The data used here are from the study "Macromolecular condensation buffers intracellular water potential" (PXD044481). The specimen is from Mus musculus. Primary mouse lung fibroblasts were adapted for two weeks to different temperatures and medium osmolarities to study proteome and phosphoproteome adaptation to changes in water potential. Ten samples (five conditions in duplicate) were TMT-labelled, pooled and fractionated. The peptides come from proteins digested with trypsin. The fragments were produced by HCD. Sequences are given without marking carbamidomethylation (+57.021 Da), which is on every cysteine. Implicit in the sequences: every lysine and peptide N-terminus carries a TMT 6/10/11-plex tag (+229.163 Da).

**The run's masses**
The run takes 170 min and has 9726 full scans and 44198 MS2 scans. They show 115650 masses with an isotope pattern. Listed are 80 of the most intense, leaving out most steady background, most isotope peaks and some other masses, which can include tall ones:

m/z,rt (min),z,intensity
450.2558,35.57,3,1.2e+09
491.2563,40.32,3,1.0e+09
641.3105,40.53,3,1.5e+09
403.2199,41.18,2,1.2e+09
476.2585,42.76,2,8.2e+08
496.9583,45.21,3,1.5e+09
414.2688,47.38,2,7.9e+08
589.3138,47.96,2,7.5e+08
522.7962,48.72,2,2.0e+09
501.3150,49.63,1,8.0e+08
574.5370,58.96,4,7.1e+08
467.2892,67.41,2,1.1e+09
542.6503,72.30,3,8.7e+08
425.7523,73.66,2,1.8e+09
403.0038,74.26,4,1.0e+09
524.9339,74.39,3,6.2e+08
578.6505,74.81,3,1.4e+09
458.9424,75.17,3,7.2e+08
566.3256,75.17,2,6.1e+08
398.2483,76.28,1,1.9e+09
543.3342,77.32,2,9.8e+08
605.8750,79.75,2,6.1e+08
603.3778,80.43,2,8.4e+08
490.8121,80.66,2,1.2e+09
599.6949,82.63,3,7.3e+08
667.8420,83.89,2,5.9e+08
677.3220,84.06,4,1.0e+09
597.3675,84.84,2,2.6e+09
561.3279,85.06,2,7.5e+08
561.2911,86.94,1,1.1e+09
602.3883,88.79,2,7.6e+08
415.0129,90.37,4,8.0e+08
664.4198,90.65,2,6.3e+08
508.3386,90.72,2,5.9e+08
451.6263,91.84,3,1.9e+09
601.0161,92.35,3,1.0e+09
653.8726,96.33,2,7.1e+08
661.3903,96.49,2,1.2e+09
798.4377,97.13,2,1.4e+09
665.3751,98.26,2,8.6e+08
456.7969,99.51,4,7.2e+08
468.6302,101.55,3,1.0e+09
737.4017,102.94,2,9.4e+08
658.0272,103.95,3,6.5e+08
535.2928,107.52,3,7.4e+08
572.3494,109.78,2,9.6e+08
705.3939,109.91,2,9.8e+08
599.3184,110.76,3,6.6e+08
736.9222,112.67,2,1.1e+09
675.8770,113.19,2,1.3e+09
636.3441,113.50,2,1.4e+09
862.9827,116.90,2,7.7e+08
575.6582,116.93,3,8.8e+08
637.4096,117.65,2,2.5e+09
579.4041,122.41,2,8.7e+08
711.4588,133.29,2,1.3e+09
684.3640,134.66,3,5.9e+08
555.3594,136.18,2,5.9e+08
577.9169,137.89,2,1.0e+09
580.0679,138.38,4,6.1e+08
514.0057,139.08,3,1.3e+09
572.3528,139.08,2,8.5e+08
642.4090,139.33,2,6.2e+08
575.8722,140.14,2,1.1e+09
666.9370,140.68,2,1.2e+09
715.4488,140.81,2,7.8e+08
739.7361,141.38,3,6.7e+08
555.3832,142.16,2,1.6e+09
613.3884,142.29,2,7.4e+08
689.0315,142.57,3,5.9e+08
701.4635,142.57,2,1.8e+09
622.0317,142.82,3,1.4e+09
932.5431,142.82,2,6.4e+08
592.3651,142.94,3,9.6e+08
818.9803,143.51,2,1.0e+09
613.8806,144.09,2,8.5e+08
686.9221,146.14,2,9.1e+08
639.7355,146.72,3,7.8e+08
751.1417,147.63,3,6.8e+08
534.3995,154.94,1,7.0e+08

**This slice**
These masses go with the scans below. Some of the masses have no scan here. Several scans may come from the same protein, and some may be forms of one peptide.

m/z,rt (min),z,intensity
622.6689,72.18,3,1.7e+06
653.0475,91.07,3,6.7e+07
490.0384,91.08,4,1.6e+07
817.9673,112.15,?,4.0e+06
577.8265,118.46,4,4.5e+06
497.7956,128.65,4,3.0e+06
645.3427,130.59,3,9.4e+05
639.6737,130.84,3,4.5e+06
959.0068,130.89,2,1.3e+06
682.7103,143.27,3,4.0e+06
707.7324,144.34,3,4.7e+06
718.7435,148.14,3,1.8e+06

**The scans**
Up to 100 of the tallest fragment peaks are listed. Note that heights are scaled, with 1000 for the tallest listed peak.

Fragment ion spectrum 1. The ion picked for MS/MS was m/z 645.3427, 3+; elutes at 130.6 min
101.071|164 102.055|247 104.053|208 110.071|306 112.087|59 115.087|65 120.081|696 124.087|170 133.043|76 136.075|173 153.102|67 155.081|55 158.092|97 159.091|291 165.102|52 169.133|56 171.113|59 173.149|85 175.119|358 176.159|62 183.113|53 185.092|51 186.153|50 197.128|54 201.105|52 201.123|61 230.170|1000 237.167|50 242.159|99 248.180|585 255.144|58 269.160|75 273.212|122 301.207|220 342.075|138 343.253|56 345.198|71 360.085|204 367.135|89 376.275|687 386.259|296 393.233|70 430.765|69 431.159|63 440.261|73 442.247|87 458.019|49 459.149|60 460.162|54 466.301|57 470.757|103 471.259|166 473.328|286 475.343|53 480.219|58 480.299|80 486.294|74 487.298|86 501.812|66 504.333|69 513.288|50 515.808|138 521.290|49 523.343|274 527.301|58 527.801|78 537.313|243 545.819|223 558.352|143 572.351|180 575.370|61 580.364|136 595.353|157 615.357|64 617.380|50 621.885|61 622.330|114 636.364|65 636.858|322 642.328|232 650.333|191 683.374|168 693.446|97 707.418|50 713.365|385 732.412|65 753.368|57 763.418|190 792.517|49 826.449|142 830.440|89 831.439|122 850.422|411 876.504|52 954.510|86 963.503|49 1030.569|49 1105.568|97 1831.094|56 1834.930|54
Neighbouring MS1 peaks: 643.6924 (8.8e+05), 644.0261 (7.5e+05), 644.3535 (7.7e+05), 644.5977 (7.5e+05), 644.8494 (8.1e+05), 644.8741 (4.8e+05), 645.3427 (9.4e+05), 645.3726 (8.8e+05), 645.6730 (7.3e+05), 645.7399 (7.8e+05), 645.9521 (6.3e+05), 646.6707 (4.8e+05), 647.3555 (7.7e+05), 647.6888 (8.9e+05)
Match: DPAEALQLP[+15.9949]MGYVQR with an M+1 precursor (prob. 0.45); alternatively DPAEALQLPM[+15.9949]GYVQR with an M+1 precursor (prob. 0.35)
The fragments leave the site open.
Annotated peaks (top candidate):
  175.119 y1
  622.330 y5
  753.368 y6
  345.198 b1
  442.247 b2
  513.288 b3
  642.328 b4
  713.365 b5
  826.449 b6
  954.510 b7
  158.092 y1-NH3
  101.071 imm. Q
  102.055 imm. E
  104.053 imm. M
  112.087 imm. R-NH3
  136.075 imm. Y
  230.170 tag ion

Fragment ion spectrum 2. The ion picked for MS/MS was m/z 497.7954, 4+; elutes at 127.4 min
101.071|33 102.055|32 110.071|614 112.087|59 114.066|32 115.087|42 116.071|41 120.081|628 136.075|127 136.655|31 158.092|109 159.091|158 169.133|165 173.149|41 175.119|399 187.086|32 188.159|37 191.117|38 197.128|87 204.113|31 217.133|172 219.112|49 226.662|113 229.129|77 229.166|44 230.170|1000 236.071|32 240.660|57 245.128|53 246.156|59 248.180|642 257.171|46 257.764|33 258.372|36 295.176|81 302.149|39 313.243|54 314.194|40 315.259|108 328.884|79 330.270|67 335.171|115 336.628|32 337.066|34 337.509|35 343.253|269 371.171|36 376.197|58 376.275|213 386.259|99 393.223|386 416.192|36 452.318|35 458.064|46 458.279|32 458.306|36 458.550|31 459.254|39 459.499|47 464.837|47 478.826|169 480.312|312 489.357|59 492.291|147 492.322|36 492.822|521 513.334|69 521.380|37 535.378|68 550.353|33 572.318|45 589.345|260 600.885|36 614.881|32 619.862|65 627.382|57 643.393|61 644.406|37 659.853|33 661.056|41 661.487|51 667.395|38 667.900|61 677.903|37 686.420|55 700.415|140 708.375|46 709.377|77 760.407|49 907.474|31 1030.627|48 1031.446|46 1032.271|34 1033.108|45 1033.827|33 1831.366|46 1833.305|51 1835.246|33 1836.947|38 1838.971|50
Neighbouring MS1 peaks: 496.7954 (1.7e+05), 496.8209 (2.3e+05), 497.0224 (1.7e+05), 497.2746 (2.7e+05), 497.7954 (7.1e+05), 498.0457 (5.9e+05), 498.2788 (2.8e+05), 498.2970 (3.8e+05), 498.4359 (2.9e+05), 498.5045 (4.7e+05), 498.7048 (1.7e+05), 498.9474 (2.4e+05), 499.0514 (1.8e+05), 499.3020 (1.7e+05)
Match: LHFKPFGNPVFAR (prob. 0.99)
Annotated peaks:
  175.119 y1
  246.156 y2
  393.223 y3
  492.291 y4
  589.345 y5
  295.176 y5^2
  760.407 y7
  907.474 y8
  343.253 b1
  480.312 b2
  240.660 b2^2
  627.382 b3
  314.194 b3^2
  492.822 b4^2
  328.884 b4^3
  614.881 b6^2
  643.393 b7^2
  700.415 b8^2
  158.092 y1-NH3
  229.129 y2-NH3
  376.197 y3-NH3
  572.318 y5-NH3
  315.259 a1
  452.318 a2
  169.133 int PV-CO
  191.117 int FA-CO
  197.128 int PV
  217.133 int PF-CO
  219.112 int FA
  245.128 int PF
  302.149 int PFG
  416.192 int PFGN
  110.071 imm. H
  112.087 imm. R-NH3
  120.081 imm. F
  230.170 tag ion

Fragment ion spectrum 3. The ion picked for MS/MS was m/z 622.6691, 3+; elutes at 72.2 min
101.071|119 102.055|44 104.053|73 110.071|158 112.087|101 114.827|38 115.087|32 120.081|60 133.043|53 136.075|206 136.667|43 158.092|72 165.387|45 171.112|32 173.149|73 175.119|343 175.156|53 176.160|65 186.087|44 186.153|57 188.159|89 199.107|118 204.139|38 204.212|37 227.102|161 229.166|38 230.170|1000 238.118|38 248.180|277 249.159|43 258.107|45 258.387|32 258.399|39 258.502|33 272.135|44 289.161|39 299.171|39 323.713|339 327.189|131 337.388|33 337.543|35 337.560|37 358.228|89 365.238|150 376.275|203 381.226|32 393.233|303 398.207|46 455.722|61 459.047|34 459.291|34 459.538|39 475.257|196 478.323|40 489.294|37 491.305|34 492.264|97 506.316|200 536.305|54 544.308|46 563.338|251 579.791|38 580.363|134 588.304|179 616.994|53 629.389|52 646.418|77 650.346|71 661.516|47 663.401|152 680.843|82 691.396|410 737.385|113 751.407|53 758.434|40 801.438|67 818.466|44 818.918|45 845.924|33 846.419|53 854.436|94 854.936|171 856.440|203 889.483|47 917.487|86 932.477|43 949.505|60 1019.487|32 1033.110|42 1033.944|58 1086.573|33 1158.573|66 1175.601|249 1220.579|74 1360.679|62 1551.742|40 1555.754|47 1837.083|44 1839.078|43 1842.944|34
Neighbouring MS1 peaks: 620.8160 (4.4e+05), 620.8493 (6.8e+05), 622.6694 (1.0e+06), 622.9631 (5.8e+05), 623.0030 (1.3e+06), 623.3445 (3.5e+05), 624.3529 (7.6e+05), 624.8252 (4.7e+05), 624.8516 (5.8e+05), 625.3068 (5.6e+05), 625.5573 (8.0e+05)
Match: YLGQPEMGDKNR (prob. 0.99)
Annotated peaks:
  175.119 y1
  289.161 y2
  646.418 y3
  323.713 y3^2
  381.226 y4^2
  818.466 y5
  949.505 y6
  475.257 y6^2
  1175.601 y8
  588.304 y8^2
  1360.679 y10
  680.843 y10^2
  737.385 y11^2
  393.233 b1
  506.316 b2
  563.338 b3
  691.396 b4
  917.487 b6
  1220.579 b9
  158.092 y1-NH3
  272.135 y2-NH3
  629.389 y3-NH3
  801.438 y5-NH3
  932.477 y6-NH3
  1158.573 y8-NH3
  579.791 y8-NH3^2
  365.238 a1
  478.323 a2
  663.401 a4
  616.994 precursor-NH3^3
  171.112 int LG
  186.087 int GQ
  199.107 int PE-CO
  227.102 int PE
  299.171 int LGQ
  101.071 imm. Q
  102.055 imm. E
  104.053 imm. M
  112.087 imm. R-NH3
  136.075 imm. Y
  230.170 tag ion

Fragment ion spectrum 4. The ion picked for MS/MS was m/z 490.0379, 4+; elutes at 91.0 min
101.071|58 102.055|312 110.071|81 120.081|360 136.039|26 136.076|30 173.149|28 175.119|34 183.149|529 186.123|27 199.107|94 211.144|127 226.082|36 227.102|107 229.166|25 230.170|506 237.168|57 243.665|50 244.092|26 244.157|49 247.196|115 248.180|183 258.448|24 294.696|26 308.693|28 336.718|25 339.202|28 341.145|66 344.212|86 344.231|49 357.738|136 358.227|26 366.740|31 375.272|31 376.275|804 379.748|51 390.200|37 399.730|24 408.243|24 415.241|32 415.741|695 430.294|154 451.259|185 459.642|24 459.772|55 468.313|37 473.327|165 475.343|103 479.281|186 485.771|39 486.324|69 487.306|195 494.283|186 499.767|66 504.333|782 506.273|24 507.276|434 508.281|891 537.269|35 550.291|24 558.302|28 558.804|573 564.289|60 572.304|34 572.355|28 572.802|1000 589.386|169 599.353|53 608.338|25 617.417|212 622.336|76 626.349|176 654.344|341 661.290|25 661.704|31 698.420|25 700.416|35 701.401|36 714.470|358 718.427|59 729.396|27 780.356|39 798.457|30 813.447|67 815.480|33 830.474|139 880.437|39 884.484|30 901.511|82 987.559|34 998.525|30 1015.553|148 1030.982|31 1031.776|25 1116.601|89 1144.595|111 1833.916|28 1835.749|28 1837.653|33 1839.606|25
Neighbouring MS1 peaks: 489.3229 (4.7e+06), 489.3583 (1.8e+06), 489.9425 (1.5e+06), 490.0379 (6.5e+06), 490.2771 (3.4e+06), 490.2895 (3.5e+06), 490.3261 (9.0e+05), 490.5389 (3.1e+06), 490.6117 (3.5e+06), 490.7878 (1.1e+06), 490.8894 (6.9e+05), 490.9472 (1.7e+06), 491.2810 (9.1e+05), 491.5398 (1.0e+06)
Match: RVMVDANEVPIQK (prob. 0.99)
Annotated peaks:
  376.275 y1
  504.333 y2
  617.417 y3
  714.470 y4
  357.738 y4^2
  308.693 b3^2
  358.227 b4^2
  830.474 b5
  415.741 b5^2
  901.511 b6
  451.259 b6^2
  1015.553 b7
  508.281 b7^2
  1144.595 b8
  572.802 b8^2
  622.336 b9^2
  486.324 y2-H2O
  487.306 y2-NH3
  244.157 y2-NH3^2
  468.313 b2-NH3
  599.353 b3-NH3
  698.420 b4-NH3
  813.447 b5-NH3
  884.484 b6-NH3
  998.525 b7-NH3
  499.767 b7-NH3^2
  564.289 b8-NH3^2
  987.559 a7
  1116.601 a8
  183.149 int PI-CO
  211.144 int PI
  226.082 int NE-H2O
  244.092 int NE
  339.202 int PIQ
  101.071 imm. Q
  102.055 imm. E
  230.170 tag ion
Apparently also in the isolation window: GGYFPENVK, 3+, precursor 490.28. Ions: b2 344.212, y2 475.343, b3 507.276, y3 589.386, b4 654.344, y4 718.427, y5 815.480, b6 880.437

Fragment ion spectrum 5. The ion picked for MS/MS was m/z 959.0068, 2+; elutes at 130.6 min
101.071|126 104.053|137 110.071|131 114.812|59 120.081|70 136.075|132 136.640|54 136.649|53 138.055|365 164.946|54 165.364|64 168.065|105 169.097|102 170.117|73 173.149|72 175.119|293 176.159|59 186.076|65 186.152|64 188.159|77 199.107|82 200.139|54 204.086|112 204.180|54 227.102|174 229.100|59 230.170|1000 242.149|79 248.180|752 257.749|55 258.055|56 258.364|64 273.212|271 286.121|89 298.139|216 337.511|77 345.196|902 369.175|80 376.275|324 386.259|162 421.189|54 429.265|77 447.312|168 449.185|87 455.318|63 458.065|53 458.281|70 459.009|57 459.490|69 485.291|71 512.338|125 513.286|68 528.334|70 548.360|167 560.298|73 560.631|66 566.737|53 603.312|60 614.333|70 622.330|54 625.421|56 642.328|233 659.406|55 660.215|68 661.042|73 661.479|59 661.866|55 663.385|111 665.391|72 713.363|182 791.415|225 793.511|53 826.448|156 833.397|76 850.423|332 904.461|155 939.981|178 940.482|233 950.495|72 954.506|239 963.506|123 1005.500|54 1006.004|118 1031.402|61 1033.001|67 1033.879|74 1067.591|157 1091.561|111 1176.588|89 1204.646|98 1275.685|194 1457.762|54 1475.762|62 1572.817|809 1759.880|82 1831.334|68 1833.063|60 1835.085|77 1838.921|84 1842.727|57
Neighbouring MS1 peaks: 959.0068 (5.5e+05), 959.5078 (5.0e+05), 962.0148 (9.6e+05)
Match: DPAEALQLPMGYVQR (prob. 0.99)
Annotated peaks:
  175.119 y1
  622.330 y5
  850.423 y7
  963.506 y8
  1091.561 y9
  1204.646 y10
  1275.685 y11
  1475.762 y13
  1572.817 y14
  345.196 b1
  513.286 b3
  642.328 b4
  713.363 b5
  826.448 b6
  954.506 b7
  1067.591 b8
  833.397 y7-NH3
  1457.762 y13-H2O
  485.291 a3
  614.333 a4
  950.495 precursor-NH3^2
  286.121 int PMG
  298.139 int PAE
  369.175 int PAEA
  449.185 int PMGY
  101.071 imm. Q
  104.053 imm. M
  136.075 imm. Y
  230.170 tag ion

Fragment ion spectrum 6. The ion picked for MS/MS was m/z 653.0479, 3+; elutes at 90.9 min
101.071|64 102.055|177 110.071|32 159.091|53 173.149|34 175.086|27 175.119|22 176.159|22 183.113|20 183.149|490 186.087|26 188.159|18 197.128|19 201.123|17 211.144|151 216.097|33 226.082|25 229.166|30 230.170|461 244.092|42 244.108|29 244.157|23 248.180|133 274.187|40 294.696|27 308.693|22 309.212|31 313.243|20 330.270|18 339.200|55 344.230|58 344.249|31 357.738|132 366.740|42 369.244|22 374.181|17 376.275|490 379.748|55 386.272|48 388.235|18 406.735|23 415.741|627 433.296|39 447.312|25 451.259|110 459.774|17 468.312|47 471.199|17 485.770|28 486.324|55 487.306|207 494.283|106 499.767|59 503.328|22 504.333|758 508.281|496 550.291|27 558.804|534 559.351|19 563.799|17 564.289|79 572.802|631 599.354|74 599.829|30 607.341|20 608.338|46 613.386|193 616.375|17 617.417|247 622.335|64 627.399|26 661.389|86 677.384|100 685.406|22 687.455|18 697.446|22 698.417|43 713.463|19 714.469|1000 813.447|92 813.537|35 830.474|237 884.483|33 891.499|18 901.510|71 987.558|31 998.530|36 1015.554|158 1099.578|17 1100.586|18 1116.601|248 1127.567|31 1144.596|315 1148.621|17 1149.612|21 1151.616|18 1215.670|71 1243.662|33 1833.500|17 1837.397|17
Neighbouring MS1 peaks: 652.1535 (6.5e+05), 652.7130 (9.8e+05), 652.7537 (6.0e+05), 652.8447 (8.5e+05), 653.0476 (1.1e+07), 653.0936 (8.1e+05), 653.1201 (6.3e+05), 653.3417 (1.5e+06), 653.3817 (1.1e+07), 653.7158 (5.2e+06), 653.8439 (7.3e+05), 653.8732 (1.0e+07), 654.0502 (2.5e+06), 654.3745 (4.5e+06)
Same neutral mass as scan 4, in a different charge state and at about the same time. The peaks in common include scan 4's b8, b8^2, b9^2, y1, y2, y3, y4 and y4^2.
Match: RVMVDANEVPIQK (prob. 0.99)
Annotated peaks:
  376.275 y1
  504.333 y2
  617.417 y3
  309.212 y3^2
  714.469 y4
  357.738 y4^2
  813.537 y5
  386.272 b1
  616.375 b3
  308.693 b3^2
  830.474 b5
  415.741 b5^2
  901.510 b6
  451.259 b6^2
  1015.554 b7
  508.281 b7^2
  1144.596 b8
  572.802 b8^2
  1243.662 b9
  622.335 b9^2
  486.324 y2-H2O
  487.306 y2-NH3
  244.157 y2-NH3^2
  468.312 b2-NH3
  599.354 b3-NH3
  698.417 b4-NH3
  813.447 b5-NH3
  406.735 b5-H2O^2
  884.483 b6-NH3
  998.530 b7-NH3
  499.767 b7-NH3^2
  1127.567 b8-NH3
  563.799 b8-H2O^2
  564.289 b8-NH3^2
  987.558 a7
  1116.601 a8
  1215.670 a9
  183.149 int PI-CO
  186.087 int AN
  197.128 int VP
  211.144 int PI
  216.097 int NE-CO
  226.082 int NE-H2O
  244.092 int NE
  339.200 int PIQ
  101.071 imm. Q
  102.055 imm. E
  230.170 tag ion

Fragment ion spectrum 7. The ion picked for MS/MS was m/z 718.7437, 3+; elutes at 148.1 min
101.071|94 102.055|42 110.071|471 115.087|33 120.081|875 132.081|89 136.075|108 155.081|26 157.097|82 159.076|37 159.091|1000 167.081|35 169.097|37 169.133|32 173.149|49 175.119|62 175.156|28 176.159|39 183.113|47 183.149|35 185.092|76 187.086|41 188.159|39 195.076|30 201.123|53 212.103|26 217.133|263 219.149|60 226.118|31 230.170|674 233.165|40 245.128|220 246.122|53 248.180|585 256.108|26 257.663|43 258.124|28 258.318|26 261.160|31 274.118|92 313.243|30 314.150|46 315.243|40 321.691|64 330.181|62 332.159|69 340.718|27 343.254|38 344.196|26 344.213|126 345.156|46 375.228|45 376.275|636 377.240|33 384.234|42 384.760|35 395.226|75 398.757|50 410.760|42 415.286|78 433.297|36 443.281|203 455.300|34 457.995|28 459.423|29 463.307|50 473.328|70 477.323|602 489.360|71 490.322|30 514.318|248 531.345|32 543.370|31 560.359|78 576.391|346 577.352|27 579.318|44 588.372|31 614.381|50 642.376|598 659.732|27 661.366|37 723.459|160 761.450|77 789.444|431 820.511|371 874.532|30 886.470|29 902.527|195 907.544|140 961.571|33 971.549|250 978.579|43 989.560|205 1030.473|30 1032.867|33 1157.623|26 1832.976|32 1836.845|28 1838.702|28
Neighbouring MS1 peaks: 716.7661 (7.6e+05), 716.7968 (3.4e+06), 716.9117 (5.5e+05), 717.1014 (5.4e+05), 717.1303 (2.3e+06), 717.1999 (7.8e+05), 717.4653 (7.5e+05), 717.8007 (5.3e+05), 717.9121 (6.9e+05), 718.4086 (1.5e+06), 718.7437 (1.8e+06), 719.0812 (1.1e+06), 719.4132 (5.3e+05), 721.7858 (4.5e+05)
Match: NVAQFLSWASPFVTK with an M+1 precursor (prob. 0.99)
Annotated peaks:
  376.275 y1
  477.323 y2
  576.391 y3
  723.459 y4
  820.511 y5
  410.760 y5^2
  907.544 y6
  978.579 y7
  344.213 b1
  443.281 b2
  514.318 b3
  642.376 b4
  789.444 b5
  902.527 b6
  989.560 b7
  971.549 b7-H2O
  1157.623 b8-H2O
  415.286 a2
  614.381 a4
  761.450 a5
  874.532 a6
  961.571 a7
  157.097 int SP-CO
  159.076 int AS
  167.081 int SP-H2O
  183.113 int LS-H2O
  185.092 int SP
  201.123 int LS
  217.133 int PF-CO
  233.165 int FL-CO
  245.128 int PF
  246.122 int SW-CO
  256.108 int SW-H2O
  258.124 int WA
  261.160 int FL
  274.118 int SW
  314.150 int SPF-H2O
  332.159 int SPF
  344.196 int PFV
  345.156 int SWA
  101.071 imm. Q
  120.081 imm. F
  159.091 imm. W
  230.170 tag ion

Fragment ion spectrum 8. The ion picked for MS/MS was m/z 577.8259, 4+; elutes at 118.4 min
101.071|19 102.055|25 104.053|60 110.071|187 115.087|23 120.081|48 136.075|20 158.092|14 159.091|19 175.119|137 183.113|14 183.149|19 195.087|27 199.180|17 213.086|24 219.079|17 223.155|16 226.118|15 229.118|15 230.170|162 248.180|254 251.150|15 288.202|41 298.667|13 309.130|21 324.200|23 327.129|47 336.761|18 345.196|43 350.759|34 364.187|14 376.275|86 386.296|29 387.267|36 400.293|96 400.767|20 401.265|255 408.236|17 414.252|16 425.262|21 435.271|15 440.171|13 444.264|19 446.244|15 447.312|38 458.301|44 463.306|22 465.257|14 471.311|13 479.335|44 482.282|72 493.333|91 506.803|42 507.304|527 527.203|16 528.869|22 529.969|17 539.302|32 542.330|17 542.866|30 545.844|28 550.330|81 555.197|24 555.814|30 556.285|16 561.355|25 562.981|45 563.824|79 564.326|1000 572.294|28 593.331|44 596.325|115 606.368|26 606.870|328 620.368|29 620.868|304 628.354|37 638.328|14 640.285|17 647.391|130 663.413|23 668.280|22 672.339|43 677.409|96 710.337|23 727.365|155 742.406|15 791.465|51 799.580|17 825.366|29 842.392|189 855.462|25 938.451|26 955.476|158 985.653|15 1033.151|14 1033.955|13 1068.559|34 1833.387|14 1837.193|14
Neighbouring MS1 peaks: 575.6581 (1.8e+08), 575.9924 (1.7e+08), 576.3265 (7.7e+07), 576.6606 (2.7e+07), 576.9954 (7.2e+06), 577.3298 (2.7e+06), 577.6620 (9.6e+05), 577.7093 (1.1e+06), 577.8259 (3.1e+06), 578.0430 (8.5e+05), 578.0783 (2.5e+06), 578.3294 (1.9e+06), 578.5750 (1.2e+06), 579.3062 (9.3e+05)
Match: DVKPDNILLDMNGHIR (prob. 0.99)
Annotated peaks:
  175.119 y1
  288.202 y2
  425.262 y3
  482.282 y4
  596.325 y5
  298.667 y5^2
  727.365 y6
  364.187 y6^2
  842.392 y7
  955.476 y8
  1068.559 y9
  345.196 b1
  444.264 b2
  401.265 b3^2
  507.304 b5^2
  564.326 b6^2
  620.868 b7^2
  677.409 b8^2
  791.465 b10^2
  158.092 y1-NH3
  408.236 y3-NH3
  465.257 y4-NH3
  710.337 y6-NH3
  825.366 y7-NH3
  938.451 y8-NH3
  555.814 b6-NH3^2
  195.087 int GH
  213.086 int PD
  223.155 int HI-CO
  229.118 int LD
  251.150 int HI
  309.130 int NGH
  327.129 int PDN
  440.171 int MNGH
  104.053 imm. M
  110.071 imm. H
  230.170 tag ion

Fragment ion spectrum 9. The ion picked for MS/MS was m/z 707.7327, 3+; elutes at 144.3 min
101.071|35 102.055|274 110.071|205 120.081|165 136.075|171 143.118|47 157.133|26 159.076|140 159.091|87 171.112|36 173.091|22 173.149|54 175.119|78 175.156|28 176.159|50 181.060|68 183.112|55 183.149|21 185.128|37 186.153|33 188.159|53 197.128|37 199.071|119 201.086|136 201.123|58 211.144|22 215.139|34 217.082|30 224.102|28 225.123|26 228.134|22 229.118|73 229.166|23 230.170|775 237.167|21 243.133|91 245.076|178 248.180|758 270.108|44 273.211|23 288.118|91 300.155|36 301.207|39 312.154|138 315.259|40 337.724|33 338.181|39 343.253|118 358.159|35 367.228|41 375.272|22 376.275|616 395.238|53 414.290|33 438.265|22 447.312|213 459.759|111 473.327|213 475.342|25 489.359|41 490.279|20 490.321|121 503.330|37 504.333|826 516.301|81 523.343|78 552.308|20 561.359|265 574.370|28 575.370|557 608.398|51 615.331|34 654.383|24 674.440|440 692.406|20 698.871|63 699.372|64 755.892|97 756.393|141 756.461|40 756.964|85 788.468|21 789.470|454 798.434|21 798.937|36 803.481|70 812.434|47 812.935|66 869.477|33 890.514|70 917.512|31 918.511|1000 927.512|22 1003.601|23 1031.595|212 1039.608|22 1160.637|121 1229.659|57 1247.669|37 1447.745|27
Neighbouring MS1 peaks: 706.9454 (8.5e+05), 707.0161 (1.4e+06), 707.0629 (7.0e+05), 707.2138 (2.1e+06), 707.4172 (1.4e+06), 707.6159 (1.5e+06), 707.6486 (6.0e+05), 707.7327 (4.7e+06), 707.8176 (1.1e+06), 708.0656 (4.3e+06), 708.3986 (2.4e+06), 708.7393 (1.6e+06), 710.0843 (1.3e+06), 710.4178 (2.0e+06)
Match: LFALDELESAEVAGAK (prob. 0.99)
Annotated peaks:
  376.275 y1
  447.312 y2
  504.333 y3
  575.370 y4
  337.724 y5^2
  803.481 y6
  343.253 b1
  490.321 b2
  561.359 b3
  674.440 b4
  789.470 b5
  918.511 b6
  1031.595 b7
  1160.637 b8
  1247.669 b9
  1447.745 b11
  1229.659 b9-H2O
  315.259 a1
  890.514 a6
  1003.601 a7
  143.118 int VA-CO
  157.133 int AL-CO
  159.076 int SA
  171.112 int VA
  173.091 int AE-CO
  185.128 int AL
  199.071 int ES-H2O
  201.086 int AE
  201.123 int LD-CO
  215.139 int EL-CO
  217.082 int ES
  225.123 int EL-H2O
  228.134 int VAG
  229.118 int LD
  243.133 int EL
  245.076 int DE
  270.108 int ESA-H2O
  288.118 int ESA
  300.155 int ALD
  358.159 int LDE
  102.055 imm. E
  120.081 imm. F
  230.170 tag ion

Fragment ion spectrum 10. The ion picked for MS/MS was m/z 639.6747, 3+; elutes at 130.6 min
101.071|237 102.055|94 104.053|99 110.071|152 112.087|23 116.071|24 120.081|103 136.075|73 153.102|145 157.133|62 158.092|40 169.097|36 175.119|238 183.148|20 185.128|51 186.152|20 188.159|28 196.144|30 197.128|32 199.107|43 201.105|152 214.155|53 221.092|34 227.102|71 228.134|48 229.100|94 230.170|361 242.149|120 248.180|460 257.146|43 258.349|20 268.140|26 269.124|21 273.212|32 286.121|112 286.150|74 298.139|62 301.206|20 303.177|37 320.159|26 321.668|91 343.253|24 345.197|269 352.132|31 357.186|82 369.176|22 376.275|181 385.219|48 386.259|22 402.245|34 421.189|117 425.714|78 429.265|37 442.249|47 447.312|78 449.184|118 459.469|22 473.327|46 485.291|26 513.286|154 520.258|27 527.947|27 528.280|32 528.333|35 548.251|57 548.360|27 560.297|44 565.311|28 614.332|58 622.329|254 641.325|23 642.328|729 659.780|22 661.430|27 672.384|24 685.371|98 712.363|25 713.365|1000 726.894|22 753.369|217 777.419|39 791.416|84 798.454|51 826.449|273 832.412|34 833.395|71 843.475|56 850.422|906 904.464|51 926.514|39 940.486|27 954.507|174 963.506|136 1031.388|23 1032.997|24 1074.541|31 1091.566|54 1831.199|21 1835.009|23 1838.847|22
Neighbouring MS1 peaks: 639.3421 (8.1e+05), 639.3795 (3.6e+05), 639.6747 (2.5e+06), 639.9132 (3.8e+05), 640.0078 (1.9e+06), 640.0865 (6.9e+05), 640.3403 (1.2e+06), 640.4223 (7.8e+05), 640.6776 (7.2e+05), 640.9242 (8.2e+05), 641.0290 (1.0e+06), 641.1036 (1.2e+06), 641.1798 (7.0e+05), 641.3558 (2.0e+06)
The same neutral mass as scan 5, at another charge and at about the same time. The peaks in common include that scan's b5, b6, b7, y1, y5, y7, y8 and y9.
Match: DPAEALQLPMGYVQR (prob. 0.99)
Annotated peaks:
  175.119 y1
  303.177 y2
  402.245 y3
  565.311 y4
  622.329 y5
  753.369 y6
  850.422 y7
  425.714 y7^2
  963.506 y8
  1091.566 y9
  345.197 b1
  442.249 b2
  513.286 b3
  642.328 b4
  713.365 b5
  826.449 b6
  954.507 b7
  158.092 y1-NH3
  286.150 y2-NH3
  385.219 y3-NH3
  833.395 y7-NH3
  1074.541 y9-NH3
  485.291 a3
  614.332 a4
  685.371 a5
  798.454 a6
  926.514 a7
  157.133 int AL-CO
  169.097 int PA
  185.128 int AL
  201.105 int PM-CO
  214.155 int LQ-CO
  221.092 int GY
  228.134 int VQ
  229.100 int PM
  242.149 int LQ
  286.121 int PMG
  298.139 int PAE
  320.159 int GYV
  352.132 int MGY
  369.176 int PAEA
  449.184 int PMGY
  548.251 int PMGYV
  101.071 imm. Q
  102.055 imm. E
  104.053 imm. M
  112.087 imm. R-NH3
  136.075 imm. Y
  230.170 tag ion

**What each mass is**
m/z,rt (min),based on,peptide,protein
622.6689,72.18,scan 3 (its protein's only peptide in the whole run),YLGQPEMGDKNR,Med18 (rests on one peptide)
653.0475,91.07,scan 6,RVMVDANEVPIQK,Gatm
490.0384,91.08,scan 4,RVMVDANEVPIQK,Gatm
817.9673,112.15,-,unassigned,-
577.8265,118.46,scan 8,DVKPDNILLDMNGHIR,Cdc42bpg
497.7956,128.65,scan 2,LHFKPFGNPVFAR,Smchd1
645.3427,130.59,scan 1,DPAEALQLP[+15.9949]MGYVQR with an M+1 precursor (only a guess),"Farsa, if the peptide is right"
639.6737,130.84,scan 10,DPAEALQLPMGYVQR,Farsa
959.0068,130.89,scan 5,DPAEALQLPMGYVQR,Farsa
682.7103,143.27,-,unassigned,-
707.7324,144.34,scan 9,LFALDELESAEVAGAK,Cdc42bpg
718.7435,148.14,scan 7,NVAQFLSWASPFVTK with an M+1 precursor,Cdc42bpg

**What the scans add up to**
- Scans 7, 8 and 9: 3 peptides of Serine/threonine-protein kinase MRCK gamma (Cdc42bpg, Q80UW5). These scans cover residues 46-60, 195-210 and 1156-1171 of its 1551 residues.